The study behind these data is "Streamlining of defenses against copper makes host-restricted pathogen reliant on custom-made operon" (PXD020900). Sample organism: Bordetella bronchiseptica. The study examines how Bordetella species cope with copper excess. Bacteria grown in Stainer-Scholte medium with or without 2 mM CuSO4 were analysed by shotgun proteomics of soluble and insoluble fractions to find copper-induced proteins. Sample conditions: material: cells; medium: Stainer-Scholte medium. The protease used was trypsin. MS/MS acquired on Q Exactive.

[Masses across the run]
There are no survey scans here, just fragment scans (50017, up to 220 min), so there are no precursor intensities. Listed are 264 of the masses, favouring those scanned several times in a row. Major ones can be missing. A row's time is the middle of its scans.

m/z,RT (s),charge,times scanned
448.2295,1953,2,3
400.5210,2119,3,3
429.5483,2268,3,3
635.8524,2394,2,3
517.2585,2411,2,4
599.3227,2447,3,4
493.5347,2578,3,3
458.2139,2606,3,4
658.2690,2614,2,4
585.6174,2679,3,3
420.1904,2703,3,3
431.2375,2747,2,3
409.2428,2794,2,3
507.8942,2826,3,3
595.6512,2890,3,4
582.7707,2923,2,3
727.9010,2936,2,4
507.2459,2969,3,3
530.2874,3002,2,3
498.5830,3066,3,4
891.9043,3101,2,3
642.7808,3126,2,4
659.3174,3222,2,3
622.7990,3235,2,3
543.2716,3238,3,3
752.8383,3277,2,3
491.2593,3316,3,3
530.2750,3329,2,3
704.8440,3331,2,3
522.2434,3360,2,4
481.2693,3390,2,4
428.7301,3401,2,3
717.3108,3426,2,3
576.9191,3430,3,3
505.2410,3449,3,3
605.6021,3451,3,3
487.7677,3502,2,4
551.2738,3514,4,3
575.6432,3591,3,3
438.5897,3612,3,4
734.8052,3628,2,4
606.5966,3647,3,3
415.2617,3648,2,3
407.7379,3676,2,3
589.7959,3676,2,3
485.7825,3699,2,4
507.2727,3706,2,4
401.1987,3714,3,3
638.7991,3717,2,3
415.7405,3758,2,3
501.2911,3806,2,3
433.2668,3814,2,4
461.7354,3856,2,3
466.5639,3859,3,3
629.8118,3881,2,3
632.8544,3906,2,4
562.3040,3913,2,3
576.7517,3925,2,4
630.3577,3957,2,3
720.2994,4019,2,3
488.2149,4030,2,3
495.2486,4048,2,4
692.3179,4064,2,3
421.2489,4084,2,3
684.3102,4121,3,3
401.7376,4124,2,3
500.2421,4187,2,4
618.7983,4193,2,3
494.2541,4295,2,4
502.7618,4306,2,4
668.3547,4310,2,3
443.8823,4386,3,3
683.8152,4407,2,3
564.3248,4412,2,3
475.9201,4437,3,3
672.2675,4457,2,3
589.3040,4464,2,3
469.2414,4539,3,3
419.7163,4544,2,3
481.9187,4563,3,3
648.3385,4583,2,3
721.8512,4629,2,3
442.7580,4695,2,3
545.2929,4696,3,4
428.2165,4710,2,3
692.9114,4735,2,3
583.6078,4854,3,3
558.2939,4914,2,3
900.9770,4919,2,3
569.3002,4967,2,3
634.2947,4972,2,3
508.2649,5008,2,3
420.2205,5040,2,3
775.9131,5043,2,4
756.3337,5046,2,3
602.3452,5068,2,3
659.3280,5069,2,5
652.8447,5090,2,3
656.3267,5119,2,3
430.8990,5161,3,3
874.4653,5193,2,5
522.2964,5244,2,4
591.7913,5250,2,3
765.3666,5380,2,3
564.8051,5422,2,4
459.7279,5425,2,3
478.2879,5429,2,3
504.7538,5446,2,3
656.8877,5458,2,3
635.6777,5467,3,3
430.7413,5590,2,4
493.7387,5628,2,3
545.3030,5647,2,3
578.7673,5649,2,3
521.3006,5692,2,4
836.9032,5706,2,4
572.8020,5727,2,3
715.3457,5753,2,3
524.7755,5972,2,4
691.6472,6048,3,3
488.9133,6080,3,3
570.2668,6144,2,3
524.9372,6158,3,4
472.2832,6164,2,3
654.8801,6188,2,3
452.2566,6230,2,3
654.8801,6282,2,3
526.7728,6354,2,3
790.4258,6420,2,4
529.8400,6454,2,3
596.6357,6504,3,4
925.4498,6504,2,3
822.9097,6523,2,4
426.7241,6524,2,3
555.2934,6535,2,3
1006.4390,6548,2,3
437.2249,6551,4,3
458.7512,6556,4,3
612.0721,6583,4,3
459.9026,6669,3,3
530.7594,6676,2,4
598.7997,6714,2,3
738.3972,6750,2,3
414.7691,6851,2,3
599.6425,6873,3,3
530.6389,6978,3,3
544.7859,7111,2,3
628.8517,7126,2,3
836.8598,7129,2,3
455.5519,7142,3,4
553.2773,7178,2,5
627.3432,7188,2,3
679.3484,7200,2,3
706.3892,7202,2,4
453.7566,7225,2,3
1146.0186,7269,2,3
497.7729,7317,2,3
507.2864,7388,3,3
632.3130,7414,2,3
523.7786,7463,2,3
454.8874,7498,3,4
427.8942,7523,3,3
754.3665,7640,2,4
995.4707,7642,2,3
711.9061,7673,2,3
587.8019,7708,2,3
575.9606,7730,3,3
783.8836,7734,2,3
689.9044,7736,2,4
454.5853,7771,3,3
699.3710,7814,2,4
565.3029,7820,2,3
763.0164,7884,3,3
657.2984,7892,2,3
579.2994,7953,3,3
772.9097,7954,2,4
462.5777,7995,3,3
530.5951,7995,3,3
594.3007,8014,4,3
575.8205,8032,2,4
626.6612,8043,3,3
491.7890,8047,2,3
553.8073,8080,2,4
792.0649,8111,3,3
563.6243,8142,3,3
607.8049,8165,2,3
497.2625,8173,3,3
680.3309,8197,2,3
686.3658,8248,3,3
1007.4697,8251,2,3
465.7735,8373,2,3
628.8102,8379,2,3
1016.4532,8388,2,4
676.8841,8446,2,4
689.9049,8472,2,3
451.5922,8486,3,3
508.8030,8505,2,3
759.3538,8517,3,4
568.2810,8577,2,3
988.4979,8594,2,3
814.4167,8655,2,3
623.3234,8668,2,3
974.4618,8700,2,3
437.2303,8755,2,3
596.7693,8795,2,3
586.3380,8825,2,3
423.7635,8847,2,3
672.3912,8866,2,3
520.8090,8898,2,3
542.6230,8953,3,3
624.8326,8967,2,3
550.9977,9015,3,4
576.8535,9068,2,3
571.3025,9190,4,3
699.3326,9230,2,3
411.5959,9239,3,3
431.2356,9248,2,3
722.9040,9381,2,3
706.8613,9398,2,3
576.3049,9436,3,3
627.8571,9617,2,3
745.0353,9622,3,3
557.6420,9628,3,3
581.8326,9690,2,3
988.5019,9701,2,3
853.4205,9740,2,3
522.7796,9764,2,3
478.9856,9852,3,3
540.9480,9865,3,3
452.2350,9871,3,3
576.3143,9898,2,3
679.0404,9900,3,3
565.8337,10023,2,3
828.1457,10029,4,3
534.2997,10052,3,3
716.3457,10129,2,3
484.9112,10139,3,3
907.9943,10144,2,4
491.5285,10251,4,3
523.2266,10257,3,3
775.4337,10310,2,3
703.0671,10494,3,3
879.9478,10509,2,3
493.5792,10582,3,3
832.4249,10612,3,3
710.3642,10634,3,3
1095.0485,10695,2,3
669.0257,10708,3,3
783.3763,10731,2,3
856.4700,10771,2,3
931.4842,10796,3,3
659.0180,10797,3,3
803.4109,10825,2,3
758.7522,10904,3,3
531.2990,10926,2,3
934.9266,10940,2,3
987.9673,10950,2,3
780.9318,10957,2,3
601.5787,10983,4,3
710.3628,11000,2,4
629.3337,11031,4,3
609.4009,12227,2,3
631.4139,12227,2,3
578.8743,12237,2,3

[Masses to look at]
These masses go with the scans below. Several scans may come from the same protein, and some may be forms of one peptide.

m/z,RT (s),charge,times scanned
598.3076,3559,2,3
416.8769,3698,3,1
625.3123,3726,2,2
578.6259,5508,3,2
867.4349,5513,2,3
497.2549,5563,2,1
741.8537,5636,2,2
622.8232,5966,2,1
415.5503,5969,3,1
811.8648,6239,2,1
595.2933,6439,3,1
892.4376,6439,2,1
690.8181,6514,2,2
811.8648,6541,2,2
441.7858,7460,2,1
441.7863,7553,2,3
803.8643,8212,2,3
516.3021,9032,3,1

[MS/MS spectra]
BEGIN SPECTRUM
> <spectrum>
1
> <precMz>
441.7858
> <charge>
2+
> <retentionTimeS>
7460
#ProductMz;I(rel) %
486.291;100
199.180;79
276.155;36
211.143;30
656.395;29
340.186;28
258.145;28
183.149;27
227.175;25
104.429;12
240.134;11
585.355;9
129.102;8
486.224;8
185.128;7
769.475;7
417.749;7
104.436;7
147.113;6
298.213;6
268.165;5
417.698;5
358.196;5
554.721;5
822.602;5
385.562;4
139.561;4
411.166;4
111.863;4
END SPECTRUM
Shortlist:
* LLAVPIEK (confident)
Ions assigned:
y1-H2O+	129.102
y1+	147.113
internal PI-CO	183.149
internal LA	185.128
a2+	199.180
internal PI	211.143
b2+	227.175
y2-H2O+	258.145
internal AVP	268.165
y2+	276.155
b3+	298.213
internal PIE	340.186
y4+	486.291
y5+	585.355
y6+	656.395
y7+	769.475

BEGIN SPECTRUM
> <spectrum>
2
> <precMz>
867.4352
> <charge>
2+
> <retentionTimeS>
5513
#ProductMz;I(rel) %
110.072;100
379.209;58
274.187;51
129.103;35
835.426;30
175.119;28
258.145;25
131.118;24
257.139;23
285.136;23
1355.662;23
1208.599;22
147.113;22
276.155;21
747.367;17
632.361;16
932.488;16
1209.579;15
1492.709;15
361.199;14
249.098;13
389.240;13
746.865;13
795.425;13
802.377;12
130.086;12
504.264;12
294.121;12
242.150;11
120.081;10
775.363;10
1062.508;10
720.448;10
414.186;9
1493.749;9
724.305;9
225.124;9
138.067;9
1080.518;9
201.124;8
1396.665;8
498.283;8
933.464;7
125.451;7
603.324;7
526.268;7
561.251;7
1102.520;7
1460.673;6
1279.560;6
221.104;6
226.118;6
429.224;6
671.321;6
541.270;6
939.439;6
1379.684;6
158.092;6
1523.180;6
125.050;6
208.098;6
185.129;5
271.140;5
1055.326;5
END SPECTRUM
Shortlist:
* IQHFFEHYKDLEK (confident)
Ions assigned:
Imm-H	110.072
Imm-F	120.081
y1-H2O+	129.103
y1-NH3+	130.086
y1+	147.113
b2-NH3+	225.124
b2+	242.150
internal HF-CO	257.139
y2-H2O+	258.145
y2+	276.155
internal HF	285.136
b3-H2O+	361.199
b3+	379.209
y3+	389.240
internal HYK	429.224
a4+	498.283
y4+	504.264
b4+	526.268
y5+	632.361
y11++	746.865
y11++ M+1	747.367
y6+	795.425
b6+	802.377
y7+	932.488
b7+	939.439
b8+	1102.520
y9+	1208.599
y10+	1355.662
y11+	1492.709

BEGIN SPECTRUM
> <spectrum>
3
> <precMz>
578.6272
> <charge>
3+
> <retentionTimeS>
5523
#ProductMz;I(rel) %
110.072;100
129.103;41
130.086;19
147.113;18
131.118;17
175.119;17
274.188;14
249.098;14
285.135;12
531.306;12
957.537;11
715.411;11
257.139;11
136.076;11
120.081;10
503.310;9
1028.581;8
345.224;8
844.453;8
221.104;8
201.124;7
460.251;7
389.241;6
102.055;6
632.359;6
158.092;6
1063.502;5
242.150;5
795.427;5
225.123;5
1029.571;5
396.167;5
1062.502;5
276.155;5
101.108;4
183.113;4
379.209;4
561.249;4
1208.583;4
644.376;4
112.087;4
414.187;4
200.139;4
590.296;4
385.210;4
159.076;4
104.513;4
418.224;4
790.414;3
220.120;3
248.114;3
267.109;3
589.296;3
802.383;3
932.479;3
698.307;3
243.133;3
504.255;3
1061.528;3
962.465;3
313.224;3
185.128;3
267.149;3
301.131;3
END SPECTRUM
The same neutral mass as scan 2, at another charge and at about the same time. Recurring here: that scan's b6+, y1+, y2+, y3+, y5+, y6+, y7+ and y9+.
Shortlist:
* IQHFFEHYKDLEK (confident)
Ions assigned:
Imm-K	101.108
Imm-E	102.055
Imm-H	110.072
Imm-F	120.081
y1-H2O+	129.103
y1-NH3+	130.086
Imm-Y	136.076
y1+	147.113
b2-NH3+	225.123
b2+	242.150
y2+	276.155
b3+	379.209
y3+	389.241
internal HFFE	561.249
y5+	632.359
y6+	795.427
b6+	802.383
y7+	932.479
y8+	1061.528
y9+	1208.583
Further peaks fit a co-eluting peptide: RFNLHTGDSIEGEVR (3+), giving y1+ 175.119, y2+ 274.188, y4+ 460.251, b4+ 531.306, y5+ 589.296, y10+ 1062.502

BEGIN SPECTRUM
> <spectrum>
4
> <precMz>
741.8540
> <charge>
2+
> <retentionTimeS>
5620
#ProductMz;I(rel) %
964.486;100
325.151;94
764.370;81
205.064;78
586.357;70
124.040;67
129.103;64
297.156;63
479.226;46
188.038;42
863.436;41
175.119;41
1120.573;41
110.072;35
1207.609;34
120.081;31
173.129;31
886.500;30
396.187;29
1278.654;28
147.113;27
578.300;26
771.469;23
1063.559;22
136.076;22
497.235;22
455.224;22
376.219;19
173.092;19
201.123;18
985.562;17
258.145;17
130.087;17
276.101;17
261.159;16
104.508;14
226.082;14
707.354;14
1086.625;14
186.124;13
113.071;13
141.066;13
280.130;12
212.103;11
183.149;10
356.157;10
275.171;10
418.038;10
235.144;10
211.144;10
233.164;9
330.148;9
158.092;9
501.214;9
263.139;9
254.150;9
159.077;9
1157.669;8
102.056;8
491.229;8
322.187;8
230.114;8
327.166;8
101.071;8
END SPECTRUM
Shortlist:
* GM[Oxidation]ASGVTVGEQQFR (confident)
Ions assigned:
Imm-Q	101.071
Imm-E	102.056
Imm-F	120.081
b2-CH4SO+	141.066
y1-NH3+	158.092
y1+	175.119
b2+	205.064
b3-CH4SO+	212.103
internal GVT	258.145
b3+	276.101
y2+	322.187
b5-CH4SO+	356.157
b6-CH4SO+	455.224
b6-H2O+	501.214
y4+	578.300
y5+	707.354
y6+	764.370
y7+	863.436
y8+	964.486
y9+	1063.559
y10+	1120.573
y11+	1207.609
y12+	1278.654

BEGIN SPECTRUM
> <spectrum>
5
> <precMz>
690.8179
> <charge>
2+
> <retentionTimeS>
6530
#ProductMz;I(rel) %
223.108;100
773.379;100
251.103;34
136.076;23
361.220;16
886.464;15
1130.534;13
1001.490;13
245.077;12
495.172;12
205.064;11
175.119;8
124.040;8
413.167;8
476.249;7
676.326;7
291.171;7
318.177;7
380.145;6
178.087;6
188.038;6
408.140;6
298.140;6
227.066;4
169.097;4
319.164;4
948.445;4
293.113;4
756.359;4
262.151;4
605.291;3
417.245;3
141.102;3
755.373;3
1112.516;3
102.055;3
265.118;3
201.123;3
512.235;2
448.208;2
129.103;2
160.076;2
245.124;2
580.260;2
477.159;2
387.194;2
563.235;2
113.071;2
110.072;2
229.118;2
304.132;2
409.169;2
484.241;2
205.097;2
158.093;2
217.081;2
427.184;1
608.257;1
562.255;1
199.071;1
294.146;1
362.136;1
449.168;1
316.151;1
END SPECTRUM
Shortlist:
* SYEDLPAEDVSR (confident)
Ions assigned:
Imm-E	102.055
Imm-Y	136.076
internal PA-CO	141.102
y1-NH3+	158.093
internal PA	169.097
y1+	175.119
internal DL-CO	201.123
internal ED-CO	217.081
a2+	223.108
internal ED-H2O	227.066
internal DL	229.118
internal ED	245.077
y2-NH3+	245.124
b2+	251.103
y2+	262.151
internal YE-CO	265.118
internal YE	293.113
internal PAE	298.140
y3+	361.220
b3-H2O+	362.136
b3+	380.145
y7++	387.194
internal YED	408.140
internal PAED	413.167
y4+	476.249
b4-H2O+	477.159
b4+	495.172
internal PAEDV	512.235
a5+	580.260
y5+	605.291
b5+	608.257
y6+	676.326
y7-H2O+	755.373
y7-NH3+	756.359
y7+	773.379
y8+	886.464
y9+	1001.490
y10-H2O+	1112.516
y10+	1130.534

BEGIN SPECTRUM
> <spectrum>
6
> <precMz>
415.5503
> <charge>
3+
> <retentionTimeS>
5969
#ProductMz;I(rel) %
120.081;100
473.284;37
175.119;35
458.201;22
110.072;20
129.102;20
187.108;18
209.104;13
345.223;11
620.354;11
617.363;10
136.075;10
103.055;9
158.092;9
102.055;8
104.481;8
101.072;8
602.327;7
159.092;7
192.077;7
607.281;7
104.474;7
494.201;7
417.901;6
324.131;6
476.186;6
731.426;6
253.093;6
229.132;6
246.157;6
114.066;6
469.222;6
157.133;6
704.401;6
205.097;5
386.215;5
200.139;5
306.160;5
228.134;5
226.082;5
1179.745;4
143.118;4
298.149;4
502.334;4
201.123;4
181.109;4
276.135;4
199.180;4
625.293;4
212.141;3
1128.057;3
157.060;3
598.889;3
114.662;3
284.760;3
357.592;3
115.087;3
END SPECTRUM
Shortlist:
* AHDTSLFGAVAR (confident)
Ions assigned:
Imm-H	110.072
Imm-F	120.081
y1-NH3+	158.092
y1+	175.119
a2+	181.109
internal SL	201.123
internal FG	205.097
b2+	209.104
internal GAV	228.134
y2-NH3+	229.132
y2+	246.157
internal HD	253.093
internal FGA	276.135
b3+	324.131
y3+	345.223
y5+	473.284
b5-H2O+	494.201
b6-H2O+	607.281
y6+	620.354
b6+	625.293

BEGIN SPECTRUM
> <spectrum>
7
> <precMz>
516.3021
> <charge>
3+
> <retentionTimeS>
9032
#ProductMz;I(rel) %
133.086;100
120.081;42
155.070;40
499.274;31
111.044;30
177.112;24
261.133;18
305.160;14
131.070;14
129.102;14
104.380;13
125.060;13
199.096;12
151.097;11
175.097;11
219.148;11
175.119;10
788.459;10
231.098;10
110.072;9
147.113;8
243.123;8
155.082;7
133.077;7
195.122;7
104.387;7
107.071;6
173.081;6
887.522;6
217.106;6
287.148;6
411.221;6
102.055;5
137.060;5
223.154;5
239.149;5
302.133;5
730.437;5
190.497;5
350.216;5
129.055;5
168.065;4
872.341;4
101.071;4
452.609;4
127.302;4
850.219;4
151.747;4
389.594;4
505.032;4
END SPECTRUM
Shortlist: no peptide assigned

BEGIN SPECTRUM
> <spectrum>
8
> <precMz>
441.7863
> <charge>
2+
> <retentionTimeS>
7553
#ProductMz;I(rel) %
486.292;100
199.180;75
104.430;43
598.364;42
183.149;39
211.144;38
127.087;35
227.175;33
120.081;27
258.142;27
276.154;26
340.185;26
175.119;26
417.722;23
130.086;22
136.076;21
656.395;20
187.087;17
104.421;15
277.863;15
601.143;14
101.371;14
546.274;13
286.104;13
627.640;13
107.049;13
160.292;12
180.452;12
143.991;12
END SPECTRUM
Same precursor as scan 1, but 2 min later. Shared peaks include scan 1's b2+, y2+, y4+ and y6+.
Shortlist:
* LLAVPIEK (probable)
Ions assigned:
y1-NH3+	130.086
a2+	199.180
b2+	227.175
y2-H2O+	258.142
y2+	276.154
internal PIE	340.185
y4+	486.292
y6+	656.395

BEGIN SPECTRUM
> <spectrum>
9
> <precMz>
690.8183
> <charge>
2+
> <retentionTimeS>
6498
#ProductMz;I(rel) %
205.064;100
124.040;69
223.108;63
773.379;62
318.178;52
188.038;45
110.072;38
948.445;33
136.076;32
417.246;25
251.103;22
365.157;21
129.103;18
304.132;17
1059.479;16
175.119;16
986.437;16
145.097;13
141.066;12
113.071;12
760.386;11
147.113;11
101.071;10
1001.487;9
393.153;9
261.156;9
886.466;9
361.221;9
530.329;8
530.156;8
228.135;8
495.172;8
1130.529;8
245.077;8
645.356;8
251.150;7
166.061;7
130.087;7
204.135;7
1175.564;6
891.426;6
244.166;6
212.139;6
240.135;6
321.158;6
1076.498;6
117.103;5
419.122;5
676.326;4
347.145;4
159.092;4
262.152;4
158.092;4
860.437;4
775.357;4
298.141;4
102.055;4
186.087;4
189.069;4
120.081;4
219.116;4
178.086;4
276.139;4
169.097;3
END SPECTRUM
The same precursor as scan 5. Shared peaks include that scan's y1+, y2+, y3+, y6+, y7+, y8+, y9+ and y10+.
Shortlist:
* SYEDLPAEDVSR (confident)
Ions assigned:
Imm-E	102.055
Imm-Y	136.076
y1-NH3+	158.092
y1+	175.119
a2+	223.108
b2+	251.103
y2+	262.152
internal PAE	298.141
y3+	361.221
b4+	495.172
y6+	676.326
y7+	773.379
y8+	886.466
y9+	1001.487
y10+	1130.529
Further peaks fit a co-eluting peptide: GM[Oxidation]VQGMDDIVGGGK (2+), giving y1+ 147.113, y2+ 204.135, b2+ 205.064, y3+ 261.156, b3+ 304.132, y4+ 318.178, y5+ 417.246, y6+ 530.329, y7+ 645.356, y8+ 760.386, y9+ 891.426, y10+ 948.445, y11+ 1076.498

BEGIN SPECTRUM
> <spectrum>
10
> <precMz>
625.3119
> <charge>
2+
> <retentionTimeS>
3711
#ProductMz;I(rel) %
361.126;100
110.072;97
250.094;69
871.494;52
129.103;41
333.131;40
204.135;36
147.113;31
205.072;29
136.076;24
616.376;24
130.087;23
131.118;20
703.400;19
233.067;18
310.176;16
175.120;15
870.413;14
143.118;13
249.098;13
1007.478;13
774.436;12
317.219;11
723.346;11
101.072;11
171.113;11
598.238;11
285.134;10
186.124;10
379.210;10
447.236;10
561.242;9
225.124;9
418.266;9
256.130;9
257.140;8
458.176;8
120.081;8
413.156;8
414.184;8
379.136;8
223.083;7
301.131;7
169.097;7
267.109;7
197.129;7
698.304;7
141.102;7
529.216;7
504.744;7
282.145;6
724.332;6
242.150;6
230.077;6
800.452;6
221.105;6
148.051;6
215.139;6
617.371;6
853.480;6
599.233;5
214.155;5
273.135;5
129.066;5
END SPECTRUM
Shortlist:
* IQHFFEHYK selected as M+1 (confident)
Ions assigned:
Imm-Q	101.072
Imm-H	110.072
Imm-F	120.081
y1-H2O+	129.103
y1-NH3+	130.087
Imm-Y	136.076
y1+	147.113
a2+	214.155
b2-NH3+	225.124
b2+	242.150
y2+	310.176
b3+	379.210
y3+	447.236
internal HFFE	561.242
y5+	723.346
y6+	870.413
y7+	1007.478

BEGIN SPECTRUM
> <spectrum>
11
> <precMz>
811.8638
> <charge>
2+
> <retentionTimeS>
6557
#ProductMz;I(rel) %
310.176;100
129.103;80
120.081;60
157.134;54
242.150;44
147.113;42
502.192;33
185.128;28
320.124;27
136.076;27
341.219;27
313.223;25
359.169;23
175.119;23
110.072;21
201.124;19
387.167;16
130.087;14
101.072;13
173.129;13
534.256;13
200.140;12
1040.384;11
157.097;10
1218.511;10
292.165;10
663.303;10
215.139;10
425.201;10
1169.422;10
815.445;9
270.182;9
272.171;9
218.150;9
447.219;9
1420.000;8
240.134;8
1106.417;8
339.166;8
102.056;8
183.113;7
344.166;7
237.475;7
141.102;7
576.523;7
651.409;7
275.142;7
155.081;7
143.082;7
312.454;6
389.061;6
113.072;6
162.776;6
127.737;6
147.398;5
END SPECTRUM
Shortlist:
* AIGVLEM[Oxidation]DDESGGDAK (confident)
Ions assigned:
Imm-E	102.056
y1-H2O+	129.103
y1-NH3+	130.087
y1+	147.113
a2+	157.134
b2+	185.128
y2-H2O+	200.140
y2-NH3+	201.124
y2+	218.150
b3+	242.150
internal IGV	270.182
a4+	313.223
b4+	341.219
y5+	447.219
y6+	534.256
y10+	1040.384
y11+	1169.422
y12-CH4SO+	1218.511

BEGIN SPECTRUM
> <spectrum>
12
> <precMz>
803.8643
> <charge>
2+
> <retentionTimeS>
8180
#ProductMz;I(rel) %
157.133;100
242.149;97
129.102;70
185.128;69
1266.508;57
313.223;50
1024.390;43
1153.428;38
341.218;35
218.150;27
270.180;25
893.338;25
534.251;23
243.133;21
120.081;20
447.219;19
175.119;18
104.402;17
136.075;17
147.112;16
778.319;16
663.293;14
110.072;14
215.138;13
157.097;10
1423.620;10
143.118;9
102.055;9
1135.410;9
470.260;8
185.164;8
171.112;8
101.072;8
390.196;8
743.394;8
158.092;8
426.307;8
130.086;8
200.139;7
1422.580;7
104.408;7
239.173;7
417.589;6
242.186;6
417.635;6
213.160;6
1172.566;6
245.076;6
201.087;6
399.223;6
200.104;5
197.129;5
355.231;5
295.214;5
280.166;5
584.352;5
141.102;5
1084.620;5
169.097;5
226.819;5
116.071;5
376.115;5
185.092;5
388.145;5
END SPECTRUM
Compared with scan 11, the neutral mass is about 16.00 Da lighter. Shared peaks include scan 11's b2+, b3+, b4+, y1+, y2+, y5+ and y6+. Moved by the same mass: that scan's y10+ to 1024.390, y11+ to 1153.428.
Shortlist:
* AIGVLEMDDESGGDAK (confident)
Ions assigned:
Imm-E	102.055
y1-H2O+	129.102
y1-NH3+	130.086
internal IG-CO	143.118
y1+	147.112
internal GV	157.097
a2+	157.133
internal IG	171.112
b2+	185.128
internal VL-CO	185.164
y2-H2O+	200.139
internal VL	213.160
internal LE-CO	215.138
y2+	218.150
b3+	242.149
internal LE	243.133
internal DE	245.076
internal IGV	270.180
a4+	313.223
b4+	341.218
internal EMD	376.115
y4+	390.196
internal GVLE	399.223
y5+	447.219
y6+	534.251
y7+	663.293
y8+	778.319
y9+	893.338
y10+	1024.390
y11-H2O+	1135.410
y11+	1153.428
y12+	1266.508

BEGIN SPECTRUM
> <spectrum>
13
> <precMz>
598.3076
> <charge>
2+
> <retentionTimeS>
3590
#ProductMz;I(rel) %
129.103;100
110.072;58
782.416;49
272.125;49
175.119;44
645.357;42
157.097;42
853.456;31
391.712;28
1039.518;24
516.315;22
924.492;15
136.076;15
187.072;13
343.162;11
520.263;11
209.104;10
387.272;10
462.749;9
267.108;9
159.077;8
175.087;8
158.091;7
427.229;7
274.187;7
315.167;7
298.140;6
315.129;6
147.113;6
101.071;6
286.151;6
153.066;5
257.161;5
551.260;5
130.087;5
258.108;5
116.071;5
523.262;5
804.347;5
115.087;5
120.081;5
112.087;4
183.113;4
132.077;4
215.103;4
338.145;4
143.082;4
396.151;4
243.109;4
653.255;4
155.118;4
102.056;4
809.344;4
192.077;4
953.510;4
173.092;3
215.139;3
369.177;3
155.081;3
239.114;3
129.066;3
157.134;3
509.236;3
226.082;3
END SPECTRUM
Shortlist:
* GVDAAHEEIVR (confident)
Ions assigned:
Imm-E	102.056
Imm-H	110.072
Imm-R-NH3	112.087
internal AA-CO	115.087
a2+	129.103
internal AA	143.082
b2+	157.097
y1-NH3+	158.091
internal DA-CO	159.077
y1+	175.119
internal DA	187.072
internal AH	209.104
internal VD	215.103
internal HE-CO	239.114
y2-NH3+	257.161
internal DAA	258.108
internal HE	267.108
b3+	272.125
y2+	274.187
a4+	315.167
internal AHE	338.145
b4+	343.162
y3+	387.272
y6++	391.712
internal HEE	396.151
y7++	427.229
y8++	462.749
internal HEEI	509.236
y4+	516.315
y9++	520.263
a6+	523.262
b6+	551.260
y5+	645.357
y6+	782.416
b8+	809.344
y7+	853.456
y8+	924.492
y9+	1039.518

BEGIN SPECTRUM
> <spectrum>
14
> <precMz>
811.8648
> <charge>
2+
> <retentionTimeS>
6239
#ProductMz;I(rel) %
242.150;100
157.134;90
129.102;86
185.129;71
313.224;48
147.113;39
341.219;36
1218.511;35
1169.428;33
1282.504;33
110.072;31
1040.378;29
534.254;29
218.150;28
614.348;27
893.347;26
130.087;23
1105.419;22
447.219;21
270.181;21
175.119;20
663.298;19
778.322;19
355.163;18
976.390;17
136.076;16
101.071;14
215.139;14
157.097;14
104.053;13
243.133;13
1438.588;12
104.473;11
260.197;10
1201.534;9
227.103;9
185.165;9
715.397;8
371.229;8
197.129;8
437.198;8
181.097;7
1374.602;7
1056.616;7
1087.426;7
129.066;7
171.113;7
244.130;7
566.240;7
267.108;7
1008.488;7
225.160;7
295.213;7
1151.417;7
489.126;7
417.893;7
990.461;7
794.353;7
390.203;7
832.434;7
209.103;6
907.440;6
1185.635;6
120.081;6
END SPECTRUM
Same precursor as scan 11, but 5 min earlier. Shared peaks include that scan's b3+, b4+, y1+, y2+, y5+, y6+, y10+ and y11+.
Shortlist:
* AIGVLEM[Oxidation]DDESGGDAK (confident)
Ions assigned:
Imm-M	104.053
y1-H2O+	129.102
y1-NH3+	130.087
y1+	147.113
internal GV	157.097
a2+	157.134
internal IG	171.113
b2+	185.129
internal LE-CO	215.139
y2+	218.150
b3+	242.150
internal LE	243.133
internal IGV	270.181
a4+	313.224
b4+	341.219
y4+	390.203
y5+	447.219
y6+	534.254
y7+	663.298
y8+	778.322
y9+	893.347
y10-CH4SO+	976.390
y10+	1040.378
y11-H2O+	1151.417
y11+	1169.428
y12-CH4SO+	1218.511
y12+	1282.504
y14-CH4SO+	1374.602
y14+	1438.588

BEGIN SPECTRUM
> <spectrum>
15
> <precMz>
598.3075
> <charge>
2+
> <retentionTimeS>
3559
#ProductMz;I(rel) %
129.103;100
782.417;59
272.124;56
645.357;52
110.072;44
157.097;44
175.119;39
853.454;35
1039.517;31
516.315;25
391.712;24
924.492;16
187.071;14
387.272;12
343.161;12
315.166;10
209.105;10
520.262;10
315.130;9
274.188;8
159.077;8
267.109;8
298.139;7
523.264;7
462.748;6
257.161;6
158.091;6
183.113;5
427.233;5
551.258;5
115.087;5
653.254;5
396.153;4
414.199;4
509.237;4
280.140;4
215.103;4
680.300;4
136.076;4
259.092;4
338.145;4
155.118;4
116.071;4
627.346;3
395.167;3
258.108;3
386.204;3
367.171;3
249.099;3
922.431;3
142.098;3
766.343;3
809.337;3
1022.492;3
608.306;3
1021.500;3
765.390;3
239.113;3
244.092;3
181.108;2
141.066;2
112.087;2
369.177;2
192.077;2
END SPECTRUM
Same precursor as scan 13. The peaks in common include that scan's y6+, y6++, y7+, y7++, y8+, y8++, y9+ and y9++.
Shortlist:
* GVDAAHEEIVR (confident)
Ions assigned:
Imm-H	110.072
Imm-R-NH3	112.087
a2+	129.103
b2+	157.097
y1-NH3+	158.091
internal DA-CO	159.077
y1+	175.119
internal AH-CO	181.108
internal DA	187.071
internal AH	209.105
internal VD	215.103
internal HE-CO	239.113
internal HE-H2O	249.099
y2-NH3+	257.161
internal DAA	258.108
internal EE	259.092
internal HE	267.109
b3+	272.124
y2+	274.188
internal AAH	280.140
a4+	315.166
internal AHE	338.145
b4+	343.161
a5+	386.204
y3+	387.272
y6++	391.712
internal DAAH	395.167
internal HEE	396.153
b5+	414.199
y7++	427.233
y8++	462.748
internal HEEI	509.237
y4+	516.315
y9++	520.262
a6+	523.264
b6+	551.258
y5-H2O+	627.346
y5+	645.357
b7+	680.300
y6-NH3+	765.390
y6+	782.417
b8+	809.337
y7+	853.454
b9+	922.431
y8+	924.492
b10+	1021.500
y9-NH3+	1022.492
y9+	1039.517

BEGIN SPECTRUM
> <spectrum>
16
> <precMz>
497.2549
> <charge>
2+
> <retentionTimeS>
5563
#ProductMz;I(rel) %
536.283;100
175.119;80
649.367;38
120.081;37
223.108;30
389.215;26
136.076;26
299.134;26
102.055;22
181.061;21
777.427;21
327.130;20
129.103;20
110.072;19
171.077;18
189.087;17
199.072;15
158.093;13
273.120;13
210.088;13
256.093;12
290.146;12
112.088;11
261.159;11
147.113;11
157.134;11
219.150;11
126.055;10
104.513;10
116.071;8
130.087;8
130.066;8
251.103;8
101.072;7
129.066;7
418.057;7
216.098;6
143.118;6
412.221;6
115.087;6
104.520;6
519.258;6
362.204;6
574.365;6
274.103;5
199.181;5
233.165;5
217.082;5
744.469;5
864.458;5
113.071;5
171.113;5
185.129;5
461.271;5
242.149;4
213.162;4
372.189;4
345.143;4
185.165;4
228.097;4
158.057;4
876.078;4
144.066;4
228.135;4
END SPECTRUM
Shortlist:
* ESGAIFVDR (confident)
Ions assigned:
internal GA-CO	101.072
a1+	102.055
Imm-R-NH3	112.088
Imm-F	120.081
internal GA	129.066
internal AI-CO	157.134
y1-NH3+	158.093
y1+	175.119
internal AI	185.129
a2+	189.087
b2-H2O+	199.072
internal SGA	216.098
b2+	217.082
internal IF-CO	233.165
internal GAI	242.149
b3-H2O+	256.093
internal IF	261.159
y2-NH3+	273.120
b3+	274.103
y2+	290.146
b4-H2O+	327.130
b4+	345.143
y3-NH3+	372.189
y3+	389.215
y4-NH3+	519.258
y4+	536.283
y5+	649.367
y7+	777.427
y8+	864.458

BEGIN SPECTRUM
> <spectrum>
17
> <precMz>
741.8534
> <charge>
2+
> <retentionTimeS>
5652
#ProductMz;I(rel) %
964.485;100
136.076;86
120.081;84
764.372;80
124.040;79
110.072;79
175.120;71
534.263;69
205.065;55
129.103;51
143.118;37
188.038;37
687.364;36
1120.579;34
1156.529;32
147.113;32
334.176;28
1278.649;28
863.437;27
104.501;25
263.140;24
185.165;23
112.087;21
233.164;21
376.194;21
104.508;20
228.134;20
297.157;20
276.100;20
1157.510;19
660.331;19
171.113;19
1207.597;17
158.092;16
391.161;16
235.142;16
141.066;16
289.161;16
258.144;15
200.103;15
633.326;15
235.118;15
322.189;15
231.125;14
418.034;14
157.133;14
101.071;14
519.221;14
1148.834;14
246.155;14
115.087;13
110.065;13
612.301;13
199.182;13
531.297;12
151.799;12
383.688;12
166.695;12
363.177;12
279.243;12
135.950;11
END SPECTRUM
Same precursor as scan 4. Shared peaks include that scan's y1+, y2+, y6+, y7+, y8+, y10+, y11+ and y12+.
Shortlist:
* GM[Oxidation]ASGVTVGEQQFR (confident)
Ions assigned:
Imm-Q	101.071
Imm-R-NH3	112.087
Imm-F	120.081
b2-CH4SO+	141.066
y1-NH3+	158.092
y1+	175.120
b2+	205.065
internal GVT	258.144
b3+	276.100
y2+	322.189
b6+	519.221
y6+	764.372
y7+	863.437
y8+	964.485
y10+	1120.579
y11+	1207.597
y12+	1278.649

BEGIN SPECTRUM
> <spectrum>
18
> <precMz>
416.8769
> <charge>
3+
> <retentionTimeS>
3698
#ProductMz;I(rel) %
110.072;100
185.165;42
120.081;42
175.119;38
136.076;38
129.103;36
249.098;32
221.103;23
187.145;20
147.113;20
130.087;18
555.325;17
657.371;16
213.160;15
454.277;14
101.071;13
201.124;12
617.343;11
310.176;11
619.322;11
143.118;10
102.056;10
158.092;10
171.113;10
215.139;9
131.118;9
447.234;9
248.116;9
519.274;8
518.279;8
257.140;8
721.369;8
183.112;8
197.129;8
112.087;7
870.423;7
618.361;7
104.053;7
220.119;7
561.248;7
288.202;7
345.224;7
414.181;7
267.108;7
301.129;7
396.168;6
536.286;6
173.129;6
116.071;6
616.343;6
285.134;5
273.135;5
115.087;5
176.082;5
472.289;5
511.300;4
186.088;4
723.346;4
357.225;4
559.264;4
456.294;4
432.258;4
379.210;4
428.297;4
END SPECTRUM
Compared with scan 2, this peptide measures about 485.25 Da lighter. The peaks in common include scan 2's b3+ and y1+. Shifted by that mass: scan 2's y6+ to 310.176 (y2+ here), y7+ to 447.234 (y3+ here), y9+ to 723.346 (y5+ here).
Shortlist:
* IQHFFEHYK (confident)
Ions assigned:
Imm-Q	101.071
Imm-E	102.056
Imm-H	110.072
Imm-F	120.081
y1-H2O+	129.103
y1-NH3+	130.087
Imm-Y	136.076
y1+	147.113
y2+	310.176
b3+	379.210
y3+	447.234
y8-H2O++	559.264
internal HFFE	561.248
y5+	723.346

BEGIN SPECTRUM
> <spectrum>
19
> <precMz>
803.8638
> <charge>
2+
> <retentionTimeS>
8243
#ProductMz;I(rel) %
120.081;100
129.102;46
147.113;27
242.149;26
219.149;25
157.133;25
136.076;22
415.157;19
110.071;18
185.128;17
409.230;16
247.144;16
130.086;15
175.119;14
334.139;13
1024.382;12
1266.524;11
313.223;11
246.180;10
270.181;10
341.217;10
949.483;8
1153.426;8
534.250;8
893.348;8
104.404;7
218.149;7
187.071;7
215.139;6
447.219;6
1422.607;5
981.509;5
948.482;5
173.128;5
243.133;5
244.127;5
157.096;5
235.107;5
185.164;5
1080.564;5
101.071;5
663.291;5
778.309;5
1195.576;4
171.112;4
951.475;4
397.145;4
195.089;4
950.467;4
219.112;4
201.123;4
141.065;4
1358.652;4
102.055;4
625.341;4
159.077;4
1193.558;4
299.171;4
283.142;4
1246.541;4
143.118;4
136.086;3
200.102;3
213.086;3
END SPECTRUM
The same precursor as scan 12. Shared peaks include scan 12's y2+, y5+, y6+, y7+, y9+, y10+, y11+ and y12+.
Shortlist:
* AIGVLEMDDESGGDAK (confident)
Ions assigned:
Imm-E	102.055
y1-H2O+	129.102
y1-NH3+	130.086
y1+	147.113
a2+	157.133
b2+	185.128
y2-NH3+	201.123
y2+	218.149
b3+	242.149
internal IGV	270.181
a4+	313.223
b4+	341.217
y5+	447.219
y6+	534.250
y7+	663.291
y9+	893.348
y10+	1024.382
y11+	1153.426
y12+	1266.524
y14+	1422.607

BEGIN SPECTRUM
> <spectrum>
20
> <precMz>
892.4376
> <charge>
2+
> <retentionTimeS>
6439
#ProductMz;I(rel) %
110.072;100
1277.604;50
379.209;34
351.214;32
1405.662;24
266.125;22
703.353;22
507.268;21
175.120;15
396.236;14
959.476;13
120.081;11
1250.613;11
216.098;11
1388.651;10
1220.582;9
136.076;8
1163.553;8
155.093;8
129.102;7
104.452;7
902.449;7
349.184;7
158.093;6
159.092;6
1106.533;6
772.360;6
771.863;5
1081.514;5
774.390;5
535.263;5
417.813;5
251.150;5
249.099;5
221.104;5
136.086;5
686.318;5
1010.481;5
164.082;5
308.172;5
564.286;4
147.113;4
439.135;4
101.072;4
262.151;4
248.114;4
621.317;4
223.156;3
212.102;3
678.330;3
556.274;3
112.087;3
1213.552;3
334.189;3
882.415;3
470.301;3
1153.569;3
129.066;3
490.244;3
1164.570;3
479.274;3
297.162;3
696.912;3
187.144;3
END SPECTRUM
Shortlist:
* AGLHQGGGFGGAAPAWSSR (confident)
Ions assigned:
a2+	101.072
Imm-H	110.072
Imm-R-NH3	112.087
Imm-F	120.081
b2+	129.066
y1-NH3+	158.093
Imm-W	159.092
y1+	175.120
internal LH-CO	223.156
internal LH	251.150
y2+	262.151
internal HQ	266.125
internal GLH	308.172
y3+	349.184
a4+	351.214
b4+	379.209
a5+	479.274
b5-NH3+	490.244
b5+	507.268
y4+	535.263
b6+	564.286
b7+	621.317
b8+	678.330
y6+	703.353
y16++	771.863
y16++ M+1	772.360
y7+	774.390
b10+	882.415
y9+	902.449
y10+	959.476
b12+	1010.481
b13+	1081.514
y11+	1106.533
y12+	1163.553
y13+	1220.582
y14+	1277.604
y15+	1405.662

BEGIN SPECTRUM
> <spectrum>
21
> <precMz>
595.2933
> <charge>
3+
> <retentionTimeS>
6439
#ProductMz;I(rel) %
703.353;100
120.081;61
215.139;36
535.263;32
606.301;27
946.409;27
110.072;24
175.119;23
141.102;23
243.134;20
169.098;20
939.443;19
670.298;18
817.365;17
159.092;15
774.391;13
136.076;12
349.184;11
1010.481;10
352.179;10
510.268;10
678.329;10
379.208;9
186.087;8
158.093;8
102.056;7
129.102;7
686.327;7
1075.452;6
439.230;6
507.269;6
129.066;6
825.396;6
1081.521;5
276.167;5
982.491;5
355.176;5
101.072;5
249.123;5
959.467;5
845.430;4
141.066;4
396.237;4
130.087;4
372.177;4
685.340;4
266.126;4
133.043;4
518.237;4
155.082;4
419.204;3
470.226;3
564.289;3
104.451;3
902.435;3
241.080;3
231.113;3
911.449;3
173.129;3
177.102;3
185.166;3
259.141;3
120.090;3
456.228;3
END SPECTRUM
The same neutral mass as scan 20, at another charge and at about the same time. Shared peaks include that scan's b12+, b13+, y1+, y3+, y4+, y6+, y7+ and y10+.
Shortlist:
* AGLHQGGGFGGAAPAWSSR (confident)
Ions assigned:
a2+	101.072
Imm-H	110.072
Imm-F	120.081
b2+	129.066
internal AP-CO	141.102
y1-NH3+	158.093
Imm-W	159.092
internal AP	169.098
y1+	175.119
internal QG	186.087
internal HQ	266.126
y3+	349.184
y6++	352.179
internal PAW	355.176
b4+	379.208
b11++	470.226
b5+	507.269
y4-NH3+	518.237
y4+	535.263
b6+	564.289
y5+	606.301
b8+	678.329
y6-H2O+	685.340
y6-NH3+	686.327
y6+	703.353
y7+	774.391
b9+	825.396
y8+	845.430
a11+	911.449
b11+	939.443
y10+	959.467
a12+	982.491
b12+	1010.481
b13+	1081.521

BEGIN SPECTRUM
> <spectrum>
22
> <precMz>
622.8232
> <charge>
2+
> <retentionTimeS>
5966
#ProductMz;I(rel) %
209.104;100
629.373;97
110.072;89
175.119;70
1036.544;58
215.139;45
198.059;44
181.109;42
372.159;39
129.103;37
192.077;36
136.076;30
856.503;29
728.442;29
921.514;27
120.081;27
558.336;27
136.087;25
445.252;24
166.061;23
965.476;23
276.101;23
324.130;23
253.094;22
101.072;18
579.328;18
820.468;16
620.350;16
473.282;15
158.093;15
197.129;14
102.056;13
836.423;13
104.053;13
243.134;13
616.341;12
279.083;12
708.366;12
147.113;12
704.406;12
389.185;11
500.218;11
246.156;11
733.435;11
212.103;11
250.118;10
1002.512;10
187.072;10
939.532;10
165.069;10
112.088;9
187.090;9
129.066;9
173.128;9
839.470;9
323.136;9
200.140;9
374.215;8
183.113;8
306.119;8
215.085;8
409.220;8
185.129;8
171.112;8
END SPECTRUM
The same neutral mass as scan 6, in a different charge state and at about the same time. Recurring here: that scan's b2+, b3+, y1+, y2+, y5+ and y6+.
Shortlist:
* AHDTSLFGAVAR (confident)
Ions assigned:
Imm-H	110.072
Imm-R-NH3	112.088
Imm-F	120.081
y1-NH3+	158.093
y1+	175.119
a2+	181.109
b2+	209.104
y2+	246.156
b3-H2O+	306.119
b3+	324.130
y5+	473.282
y6+	620.350
y7+	733.435
y8+	820.468
y9+	921.514
y10+	1036.544
Further peaks fit a co-eluting peptide: EIM[Oxidation]QVALAQAR (2+), giving b2+ 243.134, y3+ 374.215, y4+ 445.252, y5+ 558.336, y6+ 629.373, y7+ 728.442, y8+ 856.503

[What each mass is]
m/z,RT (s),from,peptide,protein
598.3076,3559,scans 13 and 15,GVDAAHEEIVR,ppa
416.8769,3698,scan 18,IQHFFEHYK,ppa
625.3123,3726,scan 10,IQHFFEHYK selected as M+1,ppa
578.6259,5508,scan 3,IQHFFEHYKDLEK,ppa
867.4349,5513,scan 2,IQHFFEHYKDLEK,ppa
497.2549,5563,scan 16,ESGAIFVDR,ppa
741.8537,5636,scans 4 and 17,GM[Oxidation]ASGVTVGEQQFR,DNA 3'-5' helicase (A0ABR4RCE1)
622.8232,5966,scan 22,AHDTSLFGAVAR,DNA 3'-5' helicase (A0ABR4RCE1)
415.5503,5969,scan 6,AHDTSLFGAVAR,DNA 3'-5' helicase (A0ABR4RCE1)
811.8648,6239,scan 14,AIGVLEM[Oxidation]DDESGGDAK,ppa
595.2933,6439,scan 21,AGLHQGGGFGGAAPAWSSR,DNA 3'-5' helicase (A0ABR4RCE1)
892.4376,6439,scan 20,AGLHQGGGFGGAAPAWSSR,DNA 3'-5' helicase (A0ABR4RCE1)
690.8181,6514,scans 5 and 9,SYEDLPAEDVSR,ppa
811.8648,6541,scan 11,AIGVLEM[Oxidation]DDESGGDAK,ppa
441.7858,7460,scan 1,LLAVPIEK,ppa
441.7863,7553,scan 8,LLAVPIEK,ppa
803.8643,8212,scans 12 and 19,AIGVLEMDDESGGDAK,ppa
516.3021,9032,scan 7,unlabelled,-

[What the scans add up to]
- Scans 1, 2, 3, 5, 8, 9, 10, 11, 12, 13, 14, 15, 16, 18 and 19: 7 peptides of Inorganic pyrophosphatase (ppa, A0ABR4RBX6). These scans cover residues 36-44, 90-113, 123-147 and 158-168 of its 178 residues.
- Scans 4, 6, 17, 20, 21 and 22: 3 peptides of DNA 3'-5' helicase (L490_1985, A0ABR4RCE1). These scans cover residues 427-438, 665-683 and 702-715 of its 766 residues.